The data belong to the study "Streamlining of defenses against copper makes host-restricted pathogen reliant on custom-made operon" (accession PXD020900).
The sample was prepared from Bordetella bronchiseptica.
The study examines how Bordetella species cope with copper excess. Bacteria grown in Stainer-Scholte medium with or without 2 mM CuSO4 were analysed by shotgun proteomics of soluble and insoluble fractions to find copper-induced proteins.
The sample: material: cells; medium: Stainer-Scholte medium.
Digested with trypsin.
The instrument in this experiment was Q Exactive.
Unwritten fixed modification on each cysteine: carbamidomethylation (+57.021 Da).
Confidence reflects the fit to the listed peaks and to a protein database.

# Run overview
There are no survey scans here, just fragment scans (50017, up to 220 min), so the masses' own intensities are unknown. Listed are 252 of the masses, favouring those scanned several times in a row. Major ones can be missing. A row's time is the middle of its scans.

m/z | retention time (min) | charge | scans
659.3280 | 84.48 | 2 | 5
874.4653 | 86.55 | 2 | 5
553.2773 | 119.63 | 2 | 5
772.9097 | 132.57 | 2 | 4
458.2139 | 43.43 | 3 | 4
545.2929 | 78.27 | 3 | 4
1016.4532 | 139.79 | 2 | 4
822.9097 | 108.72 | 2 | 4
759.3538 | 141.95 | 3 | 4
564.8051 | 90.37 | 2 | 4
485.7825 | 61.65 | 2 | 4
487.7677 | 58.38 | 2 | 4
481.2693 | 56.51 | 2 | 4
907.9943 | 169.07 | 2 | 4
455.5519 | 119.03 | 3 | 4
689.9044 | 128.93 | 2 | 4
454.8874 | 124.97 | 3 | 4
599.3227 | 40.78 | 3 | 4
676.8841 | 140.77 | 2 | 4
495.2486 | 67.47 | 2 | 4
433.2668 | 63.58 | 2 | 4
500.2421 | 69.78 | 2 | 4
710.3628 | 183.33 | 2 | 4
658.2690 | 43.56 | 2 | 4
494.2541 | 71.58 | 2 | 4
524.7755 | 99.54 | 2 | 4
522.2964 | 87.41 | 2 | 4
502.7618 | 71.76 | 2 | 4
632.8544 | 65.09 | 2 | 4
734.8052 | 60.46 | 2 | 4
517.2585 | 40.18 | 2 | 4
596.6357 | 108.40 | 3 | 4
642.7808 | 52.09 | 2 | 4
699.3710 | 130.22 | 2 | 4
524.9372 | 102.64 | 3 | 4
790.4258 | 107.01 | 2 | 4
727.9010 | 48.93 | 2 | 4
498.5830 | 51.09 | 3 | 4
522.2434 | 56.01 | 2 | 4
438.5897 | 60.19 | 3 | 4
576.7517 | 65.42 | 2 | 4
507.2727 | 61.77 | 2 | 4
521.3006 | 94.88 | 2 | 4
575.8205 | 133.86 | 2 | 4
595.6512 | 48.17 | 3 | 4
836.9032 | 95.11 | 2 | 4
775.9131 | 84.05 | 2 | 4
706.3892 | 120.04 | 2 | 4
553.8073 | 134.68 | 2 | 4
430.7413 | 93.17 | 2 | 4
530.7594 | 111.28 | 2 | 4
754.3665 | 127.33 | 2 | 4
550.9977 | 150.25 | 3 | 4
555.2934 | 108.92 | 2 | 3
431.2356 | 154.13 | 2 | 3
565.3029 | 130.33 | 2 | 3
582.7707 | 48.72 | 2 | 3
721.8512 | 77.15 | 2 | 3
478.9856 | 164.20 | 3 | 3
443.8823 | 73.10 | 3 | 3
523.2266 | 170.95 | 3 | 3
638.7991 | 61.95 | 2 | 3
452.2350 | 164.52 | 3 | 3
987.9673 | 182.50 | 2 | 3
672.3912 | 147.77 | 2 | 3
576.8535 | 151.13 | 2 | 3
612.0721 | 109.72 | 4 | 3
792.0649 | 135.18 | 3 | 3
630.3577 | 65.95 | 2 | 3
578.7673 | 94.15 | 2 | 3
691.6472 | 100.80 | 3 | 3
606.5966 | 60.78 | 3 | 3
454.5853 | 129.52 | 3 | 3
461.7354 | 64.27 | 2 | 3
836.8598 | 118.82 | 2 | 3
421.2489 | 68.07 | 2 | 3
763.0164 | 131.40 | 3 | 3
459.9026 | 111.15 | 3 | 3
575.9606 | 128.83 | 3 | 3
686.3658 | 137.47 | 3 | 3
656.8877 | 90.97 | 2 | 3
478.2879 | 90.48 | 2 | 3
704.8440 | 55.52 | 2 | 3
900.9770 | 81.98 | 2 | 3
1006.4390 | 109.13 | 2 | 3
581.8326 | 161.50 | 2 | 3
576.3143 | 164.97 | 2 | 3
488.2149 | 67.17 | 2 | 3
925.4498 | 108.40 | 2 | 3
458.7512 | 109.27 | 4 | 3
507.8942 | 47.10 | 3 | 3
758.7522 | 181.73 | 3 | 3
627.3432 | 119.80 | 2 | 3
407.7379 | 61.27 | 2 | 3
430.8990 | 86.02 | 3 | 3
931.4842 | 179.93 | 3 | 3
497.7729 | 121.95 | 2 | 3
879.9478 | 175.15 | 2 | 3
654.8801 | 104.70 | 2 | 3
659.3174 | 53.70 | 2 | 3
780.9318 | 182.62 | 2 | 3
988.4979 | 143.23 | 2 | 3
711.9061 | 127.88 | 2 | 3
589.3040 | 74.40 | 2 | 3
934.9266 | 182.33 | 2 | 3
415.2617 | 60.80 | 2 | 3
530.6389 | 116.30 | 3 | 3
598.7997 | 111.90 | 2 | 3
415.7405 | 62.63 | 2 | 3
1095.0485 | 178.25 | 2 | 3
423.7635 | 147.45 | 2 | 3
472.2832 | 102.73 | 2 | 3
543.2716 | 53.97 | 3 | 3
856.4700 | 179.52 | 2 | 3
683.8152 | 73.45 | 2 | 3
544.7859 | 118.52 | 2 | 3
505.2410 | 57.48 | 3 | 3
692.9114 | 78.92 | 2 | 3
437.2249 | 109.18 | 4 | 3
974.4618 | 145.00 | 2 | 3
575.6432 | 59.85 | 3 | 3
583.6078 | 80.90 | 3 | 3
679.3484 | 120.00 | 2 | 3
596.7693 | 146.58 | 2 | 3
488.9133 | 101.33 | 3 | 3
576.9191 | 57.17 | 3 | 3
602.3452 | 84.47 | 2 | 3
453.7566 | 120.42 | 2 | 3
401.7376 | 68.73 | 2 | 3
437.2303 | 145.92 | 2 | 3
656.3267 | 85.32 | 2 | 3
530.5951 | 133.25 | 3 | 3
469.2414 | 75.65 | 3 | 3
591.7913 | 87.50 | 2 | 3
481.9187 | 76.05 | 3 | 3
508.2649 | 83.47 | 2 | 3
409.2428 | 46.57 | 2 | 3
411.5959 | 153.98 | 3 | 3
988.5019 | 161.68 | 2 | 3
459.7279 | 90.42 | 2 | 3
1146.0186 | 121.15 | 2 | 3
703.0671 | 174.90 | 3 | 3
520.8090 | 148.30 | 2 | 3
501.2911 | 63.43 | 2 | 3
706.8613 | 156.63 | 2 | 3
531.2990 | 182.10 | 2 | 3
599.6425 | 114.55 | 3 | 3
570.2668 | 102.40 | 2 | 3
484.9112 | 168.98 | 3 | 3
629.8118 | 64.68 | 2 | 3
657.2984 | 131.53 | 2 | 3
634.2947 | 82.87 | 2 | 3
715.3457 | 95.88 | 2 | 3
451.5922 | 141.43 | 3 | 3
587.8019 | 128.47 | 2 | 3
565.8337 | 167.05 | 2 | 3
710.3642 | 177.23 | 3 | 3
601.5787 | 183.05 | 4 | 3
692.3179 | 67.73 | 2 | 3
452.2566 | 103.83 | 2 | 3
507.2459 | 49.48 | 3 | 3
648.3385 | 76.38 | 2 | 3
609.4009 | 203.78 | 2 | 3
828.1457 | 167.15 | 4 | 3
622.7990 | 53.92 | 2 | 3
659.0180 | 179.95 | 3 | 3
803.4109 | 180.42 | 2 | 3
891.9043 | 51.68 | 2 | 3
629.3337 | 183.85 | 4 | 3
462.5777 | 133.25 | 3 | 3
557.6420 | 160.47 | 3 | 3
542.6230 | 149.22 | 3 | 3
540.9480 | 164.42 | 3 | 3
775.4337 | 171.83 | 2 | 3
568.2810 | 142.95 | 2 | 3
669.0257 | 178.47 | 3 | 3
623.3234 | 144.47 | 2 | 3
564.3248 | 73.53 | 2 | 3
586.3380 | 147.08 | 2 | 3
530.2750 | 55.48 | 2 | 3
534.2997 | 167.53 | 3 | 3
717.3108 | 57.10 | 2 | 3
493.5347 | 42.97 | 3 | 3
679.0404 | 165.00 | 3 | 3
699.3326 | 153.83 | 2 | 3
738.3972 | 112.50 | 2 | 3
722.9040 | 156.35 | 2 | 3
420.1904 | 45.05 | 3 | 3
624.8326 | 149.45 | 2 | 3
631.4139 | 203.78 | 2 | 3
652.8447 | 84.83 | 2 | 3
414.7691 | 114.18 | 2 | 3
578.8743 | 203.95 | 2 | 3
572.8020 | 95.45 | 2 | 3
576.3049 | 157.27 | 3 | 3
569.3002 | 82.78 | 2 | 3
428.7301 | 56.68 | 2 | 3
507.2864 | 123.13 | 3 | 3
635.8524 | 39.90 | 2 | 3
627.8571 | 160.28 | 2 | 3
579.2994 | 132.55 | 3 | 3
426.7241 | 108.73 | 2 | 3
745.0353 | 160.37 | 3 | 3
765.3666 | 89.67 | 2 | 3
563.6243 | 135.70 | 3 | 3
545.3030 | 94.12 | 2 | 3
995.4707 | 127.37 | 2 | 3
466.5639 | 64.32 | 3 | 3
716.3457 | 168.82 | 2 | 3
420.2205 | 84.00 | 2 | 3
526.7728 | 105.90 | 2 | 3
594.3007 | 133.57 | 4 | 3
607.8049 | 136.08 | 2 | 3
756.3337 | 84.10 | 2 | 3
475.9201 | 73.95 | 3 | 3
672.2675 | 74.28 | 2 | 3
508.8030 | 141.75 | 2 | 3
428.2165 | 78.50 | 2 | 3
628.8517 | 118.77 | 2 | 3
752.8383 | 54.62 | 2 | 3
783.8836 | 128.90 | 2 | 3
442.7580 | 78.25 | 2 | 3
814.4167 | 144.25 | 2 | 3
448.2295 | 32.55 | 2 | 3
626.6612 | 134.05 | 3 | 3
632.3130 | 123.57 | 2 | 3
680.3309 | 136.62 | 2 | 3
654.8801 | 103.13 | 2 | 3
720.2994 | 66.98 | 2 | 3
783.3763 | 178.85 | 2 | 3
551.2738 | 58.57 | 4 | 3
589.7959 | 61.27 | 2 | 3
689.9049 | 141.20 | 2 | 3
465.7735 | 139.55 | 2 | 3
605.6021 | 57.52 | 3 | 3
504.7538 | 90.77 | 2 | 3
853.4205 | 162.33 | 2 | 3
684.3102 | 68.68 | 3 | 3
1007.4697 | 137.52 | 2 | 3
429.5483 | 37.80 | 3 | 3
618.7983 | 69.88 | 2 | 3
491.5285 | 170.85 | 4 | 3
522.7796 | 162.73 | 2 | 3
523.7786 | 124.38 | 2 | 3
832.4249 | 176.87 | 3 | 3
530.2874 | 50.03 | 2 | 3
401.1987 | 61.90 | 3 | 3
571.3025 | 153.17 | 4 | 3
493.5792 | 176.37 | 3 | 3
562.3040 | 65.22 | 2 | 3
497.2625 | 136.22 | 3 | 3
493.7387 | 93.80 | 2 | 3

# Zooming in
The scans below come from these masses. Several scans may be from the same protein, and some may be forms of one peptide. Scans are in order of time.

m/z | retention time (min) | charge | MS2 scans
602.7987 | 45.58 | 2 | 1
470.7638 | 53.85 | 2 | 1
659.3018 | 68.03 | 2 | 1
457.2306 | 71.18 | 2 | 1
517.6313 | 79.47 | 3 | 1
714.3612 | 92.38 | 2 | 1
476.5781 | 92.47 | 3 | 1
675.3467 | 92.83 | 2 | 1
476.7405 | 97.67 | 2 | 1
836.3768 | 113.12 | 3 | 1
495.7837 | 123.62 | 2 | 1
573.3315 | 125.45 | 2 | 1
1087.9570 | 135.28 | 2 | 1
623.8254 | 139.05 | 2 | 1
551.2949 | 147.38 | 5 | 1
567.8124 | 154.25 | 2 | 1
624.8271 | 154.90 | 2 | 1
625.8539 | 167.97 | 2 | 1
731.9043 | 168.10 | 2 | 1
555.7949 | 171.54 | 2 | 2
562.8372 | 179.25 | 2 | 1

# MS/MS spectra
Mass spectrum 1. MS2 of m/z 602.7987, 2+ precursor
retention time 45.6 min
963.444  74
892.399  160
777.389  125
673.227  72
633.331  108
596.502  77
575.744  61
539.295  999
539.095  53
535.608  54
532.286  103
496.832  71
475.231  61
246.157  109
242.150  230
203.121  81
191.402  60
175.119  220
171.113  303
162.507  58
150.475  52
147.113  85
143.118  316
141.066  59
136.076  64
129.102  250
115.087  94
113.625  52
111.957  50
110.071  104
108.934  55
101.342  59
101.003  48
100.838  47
Marked peaks: 175.119 = y1, 246.157 = y2, 532.286 = y6, 633.331 = y7, 777.389 = y9, 892.399 = y10, 963.444 = y11, 171.113 = b2, 242.150 = b3, 143.118 = a2
Peptide call: GLAADGSTAGSAAR (confident)
From: Carboxyvinyl-carboxyphosphonate phosphorylmutase (L490_0468, A0ABR4R843)

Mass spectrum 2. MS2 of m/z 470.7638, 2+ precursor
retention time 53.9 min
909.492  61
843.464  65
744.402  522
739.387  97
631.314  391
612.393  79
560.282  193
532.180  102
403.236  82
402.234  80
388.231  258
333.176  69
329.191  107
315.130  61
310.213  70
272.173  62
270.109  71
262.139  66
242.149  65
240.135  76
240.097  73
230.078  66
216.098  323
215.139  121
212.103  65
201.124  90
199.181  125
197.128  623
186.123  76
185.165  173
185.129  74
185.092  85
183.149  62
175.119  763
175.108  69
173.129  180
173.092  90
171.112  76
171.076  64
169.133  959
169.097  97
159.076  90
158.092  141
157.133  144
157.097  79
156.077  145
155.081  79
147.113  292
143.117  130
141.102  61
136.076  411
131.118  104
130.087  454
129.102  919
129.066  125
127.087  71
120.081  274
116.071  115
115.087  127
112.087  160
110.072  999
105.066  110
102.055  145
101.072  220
Marked peaks: 175.119 = y1, 388.231 = y4, 560.282 = y6, 631.314 = y7, 744.402 = y8, 843.464 = y9, 197.128 = b2, 310.213 = b3, 158.092 = y1-NH3, 169.133 = a2, 242.149 = IAG internal, 315.130 = AGDA internal, 112.087 = R-NH3 immonium
Peptide call: PVIAGDAAAR (confident)
From: Penicillin-binding protein 1A (L490_4924, A0ABR4RFP3)

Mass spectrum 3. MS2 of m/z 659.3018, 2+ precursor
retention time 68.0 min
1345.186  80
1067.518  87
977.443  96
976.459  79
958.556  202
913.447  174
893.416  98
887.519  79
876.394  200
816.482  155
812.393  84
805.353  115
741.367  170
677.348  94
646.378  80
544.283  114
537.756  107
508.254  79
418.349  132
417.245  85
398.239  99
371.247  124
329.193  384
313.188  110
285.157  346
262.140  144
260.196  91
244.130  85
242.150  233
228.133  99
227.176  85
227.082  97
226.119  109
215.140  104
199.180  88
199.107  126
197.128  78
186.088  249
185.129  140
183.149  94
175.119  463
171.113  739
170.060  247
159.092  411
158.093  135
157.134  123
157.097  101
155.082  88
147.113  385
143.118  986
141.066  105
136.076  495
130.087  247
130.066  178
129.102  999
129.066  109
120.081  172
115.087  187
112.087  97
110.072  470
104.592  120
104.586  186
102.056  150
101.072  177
Marked peaks: 175.119 = y1, 329.193 = y3, 544.283 = y5, 805.353 = y7, 876.394 = y8, 977.443 = y9, 537.756 = y10^2+, 158.093 = y1-NH3, 741.367 = y7-CH4SO, 913.447 = y9-CH4SO, 1067.518 = y11-CH4SO, 101.072 = Q immonium, 112.087 = R-NH3 immonium, 159.092 = W immonium
Peptide call: WGPTAM[Oxidation]NSQPGR (confident)
From: Putative NADH dehydrogenase/NAD(P)H nitroreductase L490_3086 (L490_3086, A0ABR4R9F4)

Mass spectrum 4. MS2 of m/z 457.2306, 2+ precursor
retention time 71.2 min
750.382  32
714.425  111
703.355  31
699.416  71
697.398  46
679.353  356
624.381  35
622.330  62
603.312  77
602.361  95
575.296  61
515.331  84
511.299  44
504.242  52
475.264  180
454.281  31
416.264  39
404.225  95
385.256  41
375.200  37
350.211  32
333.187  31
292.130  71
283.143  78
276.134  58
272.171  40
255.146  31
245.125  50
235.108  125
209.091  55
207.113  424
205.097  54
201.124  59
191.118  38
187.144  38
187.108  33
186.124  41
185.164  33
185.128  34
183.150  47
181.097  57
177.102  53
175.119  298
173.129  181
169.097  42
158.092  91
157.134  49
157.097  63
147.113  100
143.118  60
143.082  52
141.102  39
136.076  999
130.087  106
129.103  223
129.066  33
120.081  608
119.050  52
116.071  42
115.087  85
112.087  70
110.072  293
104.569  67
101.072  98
Marked peaks: 175.119 = y1, 333.187 = y3, 404.225 = y4, 475.264 = y5, 622.330 = y6, 679.353 = y7, 235.108 = b2, 292.130 = b3, 158.092 = y1-NH3, 245.125 = y2-NH3, 207.113 = a2, 115.087 = AA-CO internal, 143.082 = AA internal, 177.102 = GF-CO internal, 205.097 = GF internal, 276.134 = GFA internal, 112.087 = R-NH3 immonium, 120.081 = F immonium, 136.076 = Y immonium
Peptide call: AYGFAAASR (confident)
From: Penicillin-binding protein 1A (L490_4924, A0ABR4RFP3)
Apparently also in the isolation window: YFVEAER, charge 2, m/z 457.22; its peaks: 375.200 = y3, 504.242 = y4, 603.312 = y5, 750.382 = y6

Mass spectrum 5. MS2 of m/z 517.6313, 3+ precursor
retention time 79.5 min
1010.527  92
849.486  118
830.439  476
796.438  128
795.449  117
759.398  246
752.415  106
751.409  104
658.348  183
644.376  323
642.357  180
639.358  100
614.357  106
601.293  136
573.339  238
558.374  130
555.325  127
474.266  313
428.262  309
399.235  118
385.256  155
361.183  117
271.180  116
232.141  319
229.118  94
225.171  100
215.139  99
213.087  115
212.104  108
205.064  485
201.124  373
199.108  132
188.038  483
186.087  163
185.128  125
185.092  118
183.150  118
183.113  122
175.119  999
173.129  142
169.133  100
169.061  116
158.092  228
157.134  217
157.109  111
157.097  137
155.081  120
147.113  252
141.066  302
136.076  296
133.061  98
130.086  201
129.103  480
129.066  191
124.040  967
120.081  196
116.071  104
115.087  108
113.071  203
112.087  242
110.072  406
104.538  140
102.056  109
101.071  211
Marked peaks: 175.119 = y1, 385.256 = y3, 271.180 = y4^2+, 399.235 = b3, 555.325 = b5, 642.357 = b6, 796.438 = b8, 1010.527 = b10, 157.109 = y1-H2O, 158.092 = y1-NH3, 639.358 = y5-NH3, 795.449 = y7-NH3, 102.056 = E immonium, 112.087 = R-NH3 immonium
Peptide call: RLEVGSPGVDRPLR (confident)
From: Ribosome maturation factor RimP (rimP, Q7WHG0)

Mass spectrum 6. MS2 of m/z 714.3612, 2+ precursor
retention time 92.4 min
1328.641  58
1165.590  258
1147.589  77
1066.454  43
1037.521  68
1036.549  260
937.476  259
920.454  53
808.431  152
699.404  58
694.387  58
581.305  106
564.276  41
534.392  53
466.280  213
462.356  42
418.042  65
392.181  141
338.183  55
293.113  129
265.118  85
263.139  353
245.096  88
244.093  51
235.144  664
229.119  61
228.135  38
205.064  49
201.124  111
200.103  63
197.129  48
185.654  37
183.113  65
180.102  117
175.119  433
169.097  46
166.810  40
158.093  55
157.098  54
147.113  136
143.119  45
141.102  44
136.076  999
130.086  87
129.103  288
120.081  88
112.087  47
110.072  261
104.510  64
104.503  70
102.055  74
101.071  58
Marked peaks: 175.119 = y1, 466.280 = y3, 581.305 = y4, 694.387 = y5, 808.431 = y6, 937.476 = y7, 1036.549 = y8, 1165.590 = y9, 1328.641 = y10, 263.139 = b2, 392.181 = b3, 158.093 = y1-NH3, 564.276 = y4-NH3, 920.454 = y7-NH3, 1147.589 = y9-H2O, 235.144 = a2, 201.124 = EV-CO internal, 228.135 = NI internal, 229.119 = EV internal, 244.093 = EN internal, 265.118 = YE-CO internal, 293.113 = YE internal, 102.055 = E immonium, 112.087 = R-NH3 immonium, 136.076 = Y immonium
Peptide call: VYEVENIDYKR (confident)
From: Ribosome maturation factor RimP (rimP, Q7WHG0)

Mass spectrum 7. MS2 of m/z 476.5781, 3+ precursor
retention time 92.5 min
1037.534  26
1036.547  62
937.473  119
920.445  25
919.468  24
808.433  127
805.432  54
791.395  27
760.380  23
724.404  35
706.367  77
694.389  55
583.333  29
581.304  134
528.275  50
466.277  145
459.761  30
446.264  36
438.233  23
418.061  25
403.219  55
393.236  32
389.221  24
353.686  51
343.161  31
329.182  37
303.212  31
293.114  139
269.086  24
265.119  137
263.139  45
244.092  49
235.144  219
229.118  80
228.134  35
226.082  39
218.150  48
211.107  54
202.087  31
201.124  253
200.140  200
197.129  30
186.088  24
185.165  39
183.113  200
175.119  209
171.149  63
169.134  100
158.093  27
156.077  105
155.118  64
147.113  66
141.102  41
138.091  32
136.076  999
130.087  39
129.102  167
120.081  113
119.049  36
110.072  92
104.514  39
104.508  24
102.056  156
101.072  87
The same neutral mass as scan 6, at another charge and at about the same time. Recurring here: scan 6's b2, y1, y3, y4, y5, y6, y7 and y8.
Marked peaks: 175.119 = y1, 303.212 = y2, 466.277 = y3, 581.304 = y4, 694.389 = y5, 808.433 = y6, 937.473 = y7, 1036.547 = y8, 263.139 = b2, 158.093 = y1-NH3, 919.468 = y7-H2O, 920.445 = y7-NH3, 235.144 = a2, 200.140 = NI-CO internal, 201.124 = EV-CO internal, 211.107 = EV-H2O internal, 226.082 = EN-H2O internal, 228.134 = NI internal, 229.118 = EV internal, 244.092 = EN internal, 265.119 = YE-CO internal, 293.114 = YE internal, 343.161 = VEN internal, 102.056 = E immonium, 136.076 = Y immonium
Peptide call: VYEVENIDYKR (confident)
From: Ribosome maturation factor RimP (rimP, Q7WHG0)

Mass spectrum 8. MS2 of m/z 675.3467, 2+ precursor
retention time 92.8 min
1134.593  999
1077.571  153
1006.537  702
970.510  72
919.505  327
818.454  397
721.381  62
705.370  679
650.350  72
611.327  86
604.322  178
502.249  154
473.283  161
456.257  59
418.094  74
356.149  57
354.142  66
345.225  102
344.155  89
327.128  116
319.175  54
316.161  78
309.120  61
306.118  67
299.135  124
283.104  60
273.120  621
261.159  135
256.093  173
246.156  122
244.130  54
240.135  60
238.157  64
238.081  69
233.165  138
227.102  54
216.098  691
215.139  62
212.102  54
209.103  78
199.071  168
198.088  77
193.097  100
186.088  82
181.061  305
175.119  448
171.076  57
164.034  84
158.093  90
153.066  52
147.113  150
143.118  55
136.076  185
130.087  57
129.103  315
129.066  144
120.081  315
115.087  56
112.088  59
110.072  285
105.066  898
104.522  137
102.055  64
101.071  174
Marked peaks: 175.119 = y1, 246.156 = y2, 345.225 = y3, 473.283 = y4, 604.322 = y5, 705.370 = y6, 818.454 = y7, 919.505 = y8, 1006.537 = y9, 1077.571 = y10, 1134.593 = y11, 216.098 = b2, 273.120 = b3, 344.155 = b4, 158.093 = y1-NH3, 456.257 = y4-NH3, 198.088 = b2-H2O, 199.071 = b2-NH3, 256.093 = b3-NH3, 327.128 = b4-NH3, 316.161 = a4, 129.066 = GA internal, 186.088 = QG internal, 215.139 = TI internal, 101.071 = Q immonium, 112.088 = R-NH3 immonium
Peptide call: SQGASTITMQVAR (confident)
From: Penicillin-binding protein 1A (L490_4924, A0ABR4RFP3)

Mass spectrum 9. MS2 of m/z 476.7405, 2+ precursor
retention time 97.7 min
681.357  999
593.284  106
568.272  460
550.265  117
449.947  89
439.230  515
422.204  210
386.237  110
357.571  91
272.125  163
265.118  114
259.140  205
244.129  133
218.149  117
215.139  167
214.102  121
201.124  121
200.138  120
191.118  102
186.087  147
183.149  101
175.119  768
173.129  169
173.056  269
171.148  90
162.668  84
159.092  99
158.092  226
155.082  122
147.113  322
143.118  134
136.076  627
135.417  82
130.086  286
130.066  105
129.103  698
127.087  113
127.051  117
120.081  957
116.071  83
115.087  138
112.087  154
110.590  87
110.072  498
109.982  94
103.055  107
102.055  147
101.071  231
Marked peaks: 175.119 = y1, 439.230 = y3, 568.272 = y4, 681.357 = y5, 173.056 = b2, 272.125 = b3, 158.092 = y1-NH3, 259.140 = y2-NH3, 422.204 = y3-NH3, 550.265 = y4-H2O, 244.129 = a3, 265.118 = YT internal, 102.055 = E immonium, 112.087 = R-NH3 immonium, 136.076 = Y immonium
Peptide call: DGVLEYTR (confident)
From: Penicillin-binding protein 1A (L490_4924, A0ABR4RFP3)

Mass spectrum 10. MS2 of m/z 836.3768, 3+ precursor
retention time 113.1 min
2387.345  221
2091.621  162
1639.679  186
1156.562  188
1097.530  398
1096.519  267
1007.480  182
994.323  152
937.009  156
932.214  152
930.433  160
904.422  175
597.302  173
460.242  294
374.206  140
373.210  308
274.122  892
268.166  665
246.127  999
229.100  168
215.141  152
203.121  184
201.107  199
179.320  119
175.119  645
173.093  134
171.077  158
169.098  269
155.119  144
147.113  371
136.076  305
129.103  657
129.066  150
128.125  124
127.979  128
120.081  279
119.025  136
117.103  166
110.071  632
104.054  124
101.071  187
Marked peaks: none
Peptide call: unidentified

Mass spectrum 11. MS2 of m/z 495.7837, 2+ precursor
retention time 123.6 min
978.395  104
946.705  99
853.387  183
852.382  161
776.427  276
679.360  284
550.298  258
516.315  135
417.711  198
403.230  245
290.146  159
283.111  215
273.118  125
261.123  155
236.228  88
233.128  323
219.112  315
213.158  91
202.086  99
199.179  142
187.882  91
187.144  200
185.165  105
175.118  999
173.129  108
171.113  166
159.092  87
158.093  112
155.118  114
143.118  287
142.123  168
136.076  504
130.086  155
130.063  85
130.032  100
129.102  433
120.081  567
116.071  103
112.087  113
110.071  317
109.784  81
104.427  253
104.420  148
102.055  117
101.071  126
Marked peaks: 175.118 = y1, 290.146 = y2, 403.230 = y3, 516.315 = y4, 776.427 = y6, 158.093 = y1-NH3, 273.118 = y2-NH3, 187.144 = a2, 112.087 = R-NH3 immonium, 136.076 = Y immonium
Peptide call: ITPYLIDR (probable)
From: Penicillin-binding protein 1A (L490_4924, A0ABR4RFP3)

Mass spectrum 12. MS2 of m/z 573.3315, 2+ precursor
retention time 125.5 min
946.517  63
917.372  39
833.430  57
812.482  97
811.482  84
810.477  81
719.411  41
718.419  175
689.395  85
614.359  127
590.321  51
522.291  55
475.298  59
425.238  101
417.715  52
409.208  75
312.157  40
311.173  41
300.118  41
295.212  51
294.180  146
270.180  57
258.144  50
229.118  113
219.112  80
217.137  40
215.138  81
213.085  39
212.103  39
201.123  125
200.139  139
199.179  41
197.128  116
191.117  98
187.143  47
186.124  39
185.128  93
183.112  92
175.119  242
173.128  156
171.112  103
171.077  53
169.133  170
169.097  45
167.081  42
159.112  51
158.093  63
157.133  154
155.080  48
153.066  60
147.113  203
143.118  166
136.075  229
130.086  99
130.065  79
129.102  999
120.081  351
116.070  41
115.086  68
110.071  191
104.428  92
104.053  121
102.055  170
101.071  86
Marked peaks: 147.113 = y1, 294.180 = y2, 409.208 = y3, 522.291 = y4, 718.419 = y6, 833.430 = y7, 946.517 = y8, 200.139 = b2, 129.102 = y1-H2O, 130.086 = y1-NH3, 183.112 = b2-NH3, 295.212 = b3-H2O, 312.157 = DPV internal, 425.238 = LDPV internal, 120.081 = F immonium
Peptide call: AKLDPVLDFK (confident)
From: Ribosome maturation factor RimP (rimP, Q7WHG0)

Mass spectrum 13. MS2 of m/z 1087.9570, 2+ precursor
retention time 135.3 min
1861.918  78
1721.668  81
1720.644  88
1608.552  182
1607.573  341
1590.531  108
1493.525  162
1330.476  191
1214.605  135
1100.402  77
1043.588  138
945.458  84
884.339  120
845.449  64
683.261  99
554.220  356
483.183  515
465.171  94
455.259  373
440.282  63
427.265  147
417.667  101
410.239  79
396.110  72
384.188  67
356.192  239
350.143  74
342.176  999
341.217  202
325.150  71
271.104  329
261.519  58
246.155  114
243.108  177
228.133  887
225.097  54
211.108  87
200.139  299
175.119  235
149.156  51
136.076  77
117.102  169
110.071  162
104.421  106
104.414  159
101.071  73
Marked peaks: 271.104 = y2, 483.183 = y4, 554.220 = y5, 683.261 = y6, 884.339 = y8, 1100.402 = y10, 1330.476 = y12, 1493.525 = y13, 1607.573 = y14, 1720.644 = y15, 228.133 = b2, 342.176 = b3, 455.259 = b4, 845.449 = b7, 465.171 = y4-H2O, 1590.531 = y14-NH3, 211.108 = b2-NH3, 325.150 = b3-NH3, 200.139 = a2, 427.265 = a4, 243.108 = QN internal, 341.217 = NLI internal, 350.143 = PDH internal, 356.192 = QNL internal, 101.071 = Q immonium, 110.071 = H immonium, 136.076 = Y immonium
Peptide call: VQNLINYDDTDSNEAPDHD (confident)
From: Flagellar motor switch protein FliM (fliM, A0ABR4R9X1)

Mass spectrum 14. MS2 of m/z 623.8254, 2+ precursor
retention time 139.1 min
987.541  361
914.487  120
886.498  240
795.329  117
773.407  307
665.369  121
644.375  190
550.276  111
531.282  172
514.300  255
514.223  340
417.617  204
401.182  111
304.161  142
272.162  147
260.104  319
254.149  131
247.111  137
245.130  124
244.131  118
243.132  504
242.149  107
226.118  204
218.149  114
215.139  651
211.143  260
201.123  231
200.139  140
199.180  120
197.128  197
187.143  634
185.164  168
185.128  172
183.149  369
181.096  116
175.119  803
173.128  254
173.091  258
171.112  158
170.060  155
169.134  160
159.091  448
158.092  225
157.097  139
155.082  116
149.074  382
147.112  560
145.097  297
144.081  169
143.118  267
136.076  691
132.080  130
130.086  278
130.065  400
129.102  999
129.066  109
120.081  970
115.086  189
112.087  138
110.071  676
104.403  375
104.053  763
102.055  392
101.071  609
Marked peaks: 175.119 = y1, 304.161 = y2, 531.282 = y4, 644.375 = y5, 773.407 = y6, 886.498 = y7, 987.541 = y8, 260.104 = b2, 158.092 = y1-NH3, 401.182 = y3-NH3, 101.071 = Q immonium, 102.055 = E immonium, 104.053 = M immonium, 112.087 = R-NH3 immonium
Peptide call: MQTLELINER (confident)
From: Flagellar motor switch protein FliM (fliM, A0ABR4R9X1)

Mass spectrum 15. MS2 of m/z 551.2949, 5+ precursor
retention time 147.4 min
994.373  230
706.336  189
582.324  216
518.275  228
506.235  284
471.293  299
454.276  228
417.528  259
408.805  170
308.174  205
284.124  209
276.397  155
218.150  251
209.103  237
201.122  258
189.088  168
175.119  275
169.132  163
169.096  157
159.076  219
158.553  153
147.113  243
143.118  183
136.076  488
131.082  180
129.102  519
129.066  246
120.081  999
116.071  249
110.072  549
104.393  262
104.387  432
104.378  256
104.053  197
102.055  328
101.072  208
Marked peaks: none
Peptide call: none found

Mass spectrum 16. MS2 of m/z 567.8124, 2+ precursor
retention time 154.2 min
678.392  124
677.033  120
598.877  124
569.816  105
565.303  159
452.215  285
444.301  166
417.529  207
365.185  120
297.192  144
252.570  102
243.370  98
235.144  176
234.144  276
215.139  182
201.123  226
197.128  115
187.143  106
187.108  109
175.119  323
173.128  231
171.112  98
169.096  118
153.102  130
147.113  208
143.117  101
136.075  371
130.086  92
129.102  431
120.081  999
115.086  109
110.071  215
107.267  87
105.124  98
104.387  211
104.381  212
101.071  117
Marked peaks: 147.113 = y1, 234.144 = y2, 365.185 = y3, 452.215 = y4, 565.303 = y5, 678.392 = y6, 129.102 = y1-H2O, 130.086 = y1-NH3, 101.071 = a2
Peptide call: AGLTNLISMSK (confident)
From: Penicillin-binding protein 1A (L490_4924, A0ABR4RFP3)

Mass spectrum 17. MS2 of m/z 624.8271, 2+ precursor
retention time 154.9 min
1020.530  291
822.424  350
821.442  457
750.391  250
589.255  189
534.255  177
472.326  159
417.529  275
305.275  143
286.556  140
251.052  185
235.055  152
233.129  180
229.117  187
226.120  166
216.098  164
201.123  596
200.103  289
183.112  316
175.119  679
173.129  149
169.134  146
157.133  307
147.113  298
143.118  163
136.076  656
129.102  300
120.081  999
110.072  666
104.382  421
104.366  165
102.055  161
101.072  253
Marked peaks: none
Peptide call: unidentified

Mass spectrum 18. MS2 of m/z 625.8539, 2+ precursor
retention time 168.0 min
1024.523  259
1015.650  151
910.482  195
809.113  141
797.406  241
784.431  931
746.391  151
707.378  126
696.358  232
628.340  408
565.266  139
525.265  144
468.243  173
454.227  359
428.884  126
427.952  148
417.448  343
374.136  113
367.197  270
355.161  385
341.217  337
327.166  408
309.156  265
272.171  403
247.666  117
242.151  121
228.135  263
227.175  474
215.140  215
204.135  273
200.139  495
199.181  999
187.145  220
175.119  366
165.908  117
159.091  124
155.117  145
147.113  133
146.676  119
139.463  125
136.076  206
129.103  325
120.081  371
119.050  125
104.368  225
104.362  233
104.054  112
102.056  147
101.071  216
Marked peaks: 147.113 = y1, 204.135 = y2, 367.197 = y3, 454.227 = y4, 696.358 = y6, 797.406 = y7, 910.482 = y8, 1024.523 = y9, 227.175 = b2, 341.217 = b3, 129.103 = y1-H2O, 565.266 = y5-H2O, 199.181 = a2, 102.056 = E immonium, 136.076 = Y immonium
Peptide call: LLNLTLESYGK (confident)
From: Flagellar motor switch protein FliM (fliM, A0ABR4R9X1)

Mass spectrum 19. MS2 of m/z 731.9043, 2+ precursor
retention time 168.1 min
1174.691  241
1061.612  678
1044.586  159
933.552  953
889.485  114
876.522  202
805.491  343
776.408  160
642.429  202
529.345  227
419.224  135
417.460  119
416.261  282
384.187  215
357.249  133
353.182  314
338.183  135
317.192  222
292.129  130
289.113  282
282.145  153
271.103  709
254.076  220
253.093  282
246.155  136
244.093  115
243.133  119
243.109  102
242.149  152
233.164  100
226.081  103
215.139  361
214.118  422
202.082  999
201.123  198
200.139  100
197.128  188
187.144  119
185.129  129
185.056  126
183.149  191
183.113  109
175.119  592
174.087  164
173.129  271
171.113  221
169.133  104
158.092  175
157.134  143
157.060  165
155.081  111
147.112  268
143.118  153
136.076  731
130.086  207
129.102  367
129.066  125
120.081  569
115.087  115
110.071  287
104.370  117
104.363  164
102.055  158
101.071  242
Marked peaks: 175.119 = y1, 246.155 = y2, 317.192 = y3, 416.261 = y4, 529.345 = y5, 642.429 = y6, 805.491 = y7, 876.522 = y8, 933.552 = y9, 1061.612 = y10, 1174.691 = y11, 202.082 = b2, 289.113 = b3, 158.092 = y1-NH3, 1044.586 = y10-NH3, 185.056 = b2-NH3, 271.103 = b3-H2O, 384.187 = b4-H2O, 174.087 = a2, 129.066 = GA internal, 143.118 = VA-CO internal, 171.113 = VA internal, 173.129 = SL-CO internal, 183.113 = SL-H2O internal, 201.123 = SL internal, 242.149 = LQ internal, 292.129 = GAY internal, 101.071 = Q immonium, 136.076 = Y immonium
Peptide call: NSSLQGAYLIVAAR (confident)
From: Putative NADH dehydrogenase/NAD(P)H nitroreductase L490_3086 (L490_3086, A0ABR4R9F4)

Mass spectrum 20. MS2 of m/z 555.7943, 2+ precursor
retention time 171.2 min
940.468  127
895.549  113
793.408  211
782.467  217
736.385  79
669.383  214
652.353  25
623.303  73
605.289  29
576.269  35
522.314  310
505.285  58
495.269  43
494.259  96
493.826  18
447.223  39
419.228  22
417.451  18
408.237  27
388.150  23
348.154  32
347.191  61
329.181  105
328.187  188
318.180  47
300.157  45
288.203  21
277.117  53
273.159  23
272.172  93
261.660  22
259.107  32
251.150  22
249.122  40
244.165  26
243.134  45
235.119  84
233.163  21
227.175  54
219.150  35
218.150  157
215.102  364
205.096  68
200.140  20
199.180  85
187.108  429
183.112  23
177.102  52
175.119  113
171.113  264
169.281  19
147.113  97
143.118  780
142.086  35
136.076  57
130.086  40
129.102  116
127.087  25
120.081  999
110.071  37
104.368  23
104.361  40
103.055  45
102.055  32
Marked peaks: 147.113 = y1, 218.150 = y2, 347.191 = y3, 494.259 = y4, 623.303 = y5, 736.385 = y6, 793.408 = y7, 940.468 = y8, 171.113 = b2, 318.180 = b3, 129.102 = y1-H2O, 130.086 = y1-NH3, 200.140 = y2-H2O, 329.181 = y3-H2O, 605.289 = y5-H2O, 143.118 = a2, 177.102 = FG-CO internal, 205.096 = FG internal, 243.134 = LE internal, 249.122 = EF-CO internal, 259.107 = EF-H2O internal, 277.117 = EF internal, 300.157 = GLE internal, 348.154 = FEA internal, 447.223 = FGLE internal, 102.055 = E immonium, 120.081 = F immonium
Peptide call: AVFGLEFEAK (confident)
From: Ribosome maturation factor RimP (rimP, Q7WHG0)
Apparently also in the isolation window: DVILFPHLR, charge 2, m/z 555.33; its peaks: 175.119 = y1, 215.102 = b2, 288.203 = y2, 328.187 = b3, 522.314 = y4, 669.383 = y5, 782.467 = y6, 895.549 = y7

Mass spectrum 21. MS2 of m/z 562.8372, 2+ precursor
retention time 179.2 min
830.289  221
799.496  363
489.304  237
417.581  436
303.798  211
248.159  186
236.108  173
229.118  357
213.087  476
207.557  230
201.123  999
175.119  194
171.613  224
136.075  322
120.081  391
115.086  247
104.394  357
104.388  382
Marked peaks: 175.119 = y1, 799.496 = y7, 229.118 = b2, 201.123 = a2
Peptide call: IDPDLVIIAR (probable)
From: Carboxyvinyl-carboxyphosphonate phosphorylmutase (L490_0468, A0ABR4R843)

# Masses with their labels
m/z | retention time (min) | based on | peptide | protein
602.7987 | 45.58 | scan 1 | GLAADGSTAGSAAR | Carboxyvinyl-carboxyphosphonate phosphorylmutase (A0ABR4R843)
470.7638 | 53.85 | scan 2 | PVIAGDAAAR | Penicillin-binding protein 1A (A0ABR4RFP3)
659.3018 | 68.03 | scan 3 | WGPTAM[Oxidation]NSQPGR | Putative NADH dehydrogenase/NAD(P)H nitroreductase L490_3086 (A0ABR4R9F4)
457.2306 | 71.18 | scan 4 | AYGFAAASR | Penicillin-binding protein 1A (A0ABR4RFP3)
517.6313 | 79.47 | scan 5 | RLEVGSPGVDRPLR | rimP
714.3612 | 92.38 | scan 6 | VYEVENIDYKR | rimP
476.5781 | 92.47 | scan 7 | VYEVENIDYKR | rimP
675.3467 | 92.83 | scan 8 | SQGASTITMQVAR | Penicillin-binding protein 1A (A0ABR4RFP3)
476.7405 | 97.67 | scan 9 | DGVLEYTR | Penicillin-binding protein 1A (A0ABR4RFP3)
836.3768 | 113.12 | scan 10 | not assigned | -
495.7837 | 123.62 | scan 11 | ITPYLIDR | Penicillin-binding protein 1A (A0ABR4RFP3)
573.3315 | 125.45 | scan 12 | AKLDPVLDFK | rimP
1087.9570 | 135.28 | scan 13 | VQNLINYDDTDSNEAPDHD | fliM
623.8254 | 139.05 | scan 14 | MQTLELINER | fliM
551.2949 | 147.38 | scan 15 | not assigned | -
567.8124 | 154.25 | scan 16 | AGLTNLISMSK | Penicillin-binding protein 1A (A0ABR4RFP3)
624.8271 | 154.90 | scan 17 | not assigned | -
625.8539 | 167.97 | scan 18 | LLNLTLESYGK | fliM
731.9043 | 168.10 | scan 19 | NSSLQGAYLIVAAR | Putative NADH dehydrogenase/NAD(P)H nitroreductase L490_3086 (A0ABR4R9F4)
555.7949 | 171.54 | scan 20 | AVFGLEFEAK | rimP
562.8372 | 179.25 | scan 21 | IDPDLVIIAR | Carboxyvinyl-carboxyphosphonate phosphorylmutase (A0ABR4R843)

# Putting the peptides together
- Scans 1 and 21: 2 peptides of Carboxyvinyl-carboxyphosphonate phosphorylmutase (L490_0468, A0ABR4R843). These scans cover residues 182-191 and 286-299 of its 325 residues.
- Scans 2, 4, 8, 9, 11 and 16: 6 peptides of Penicillin-binding protein 1A (L490_4924, A0ABR4RFP3). These scans cover residues 124-147, 193-201, 329-336, 611-618 and 632-641 of its 814 residues.
- Scans 3 and 19: 2 peptides of Putative NADH dehydrogenase/NAD(P)H nitroreductase L490_3086 (L490_3086, A0ABR4R9F4). These scans cover residues 76-87 and 158-171 of its 230 residues.
- Scans 5, 6, 7, 12 and 20: 4 peptides of Ribosome maturation factor RimP (rimP, Q7WHG0). These scans cover residues 55-78, 129-138 and 155-164 of its 168 residues.
- Scans 13, 14 and 18: 3 peptides of Flagellar motor switch protein FliM (fliM, A0ABR4R9X1). These scans cover residues 52-61, 158-168 and 318-336 of its 336 residues.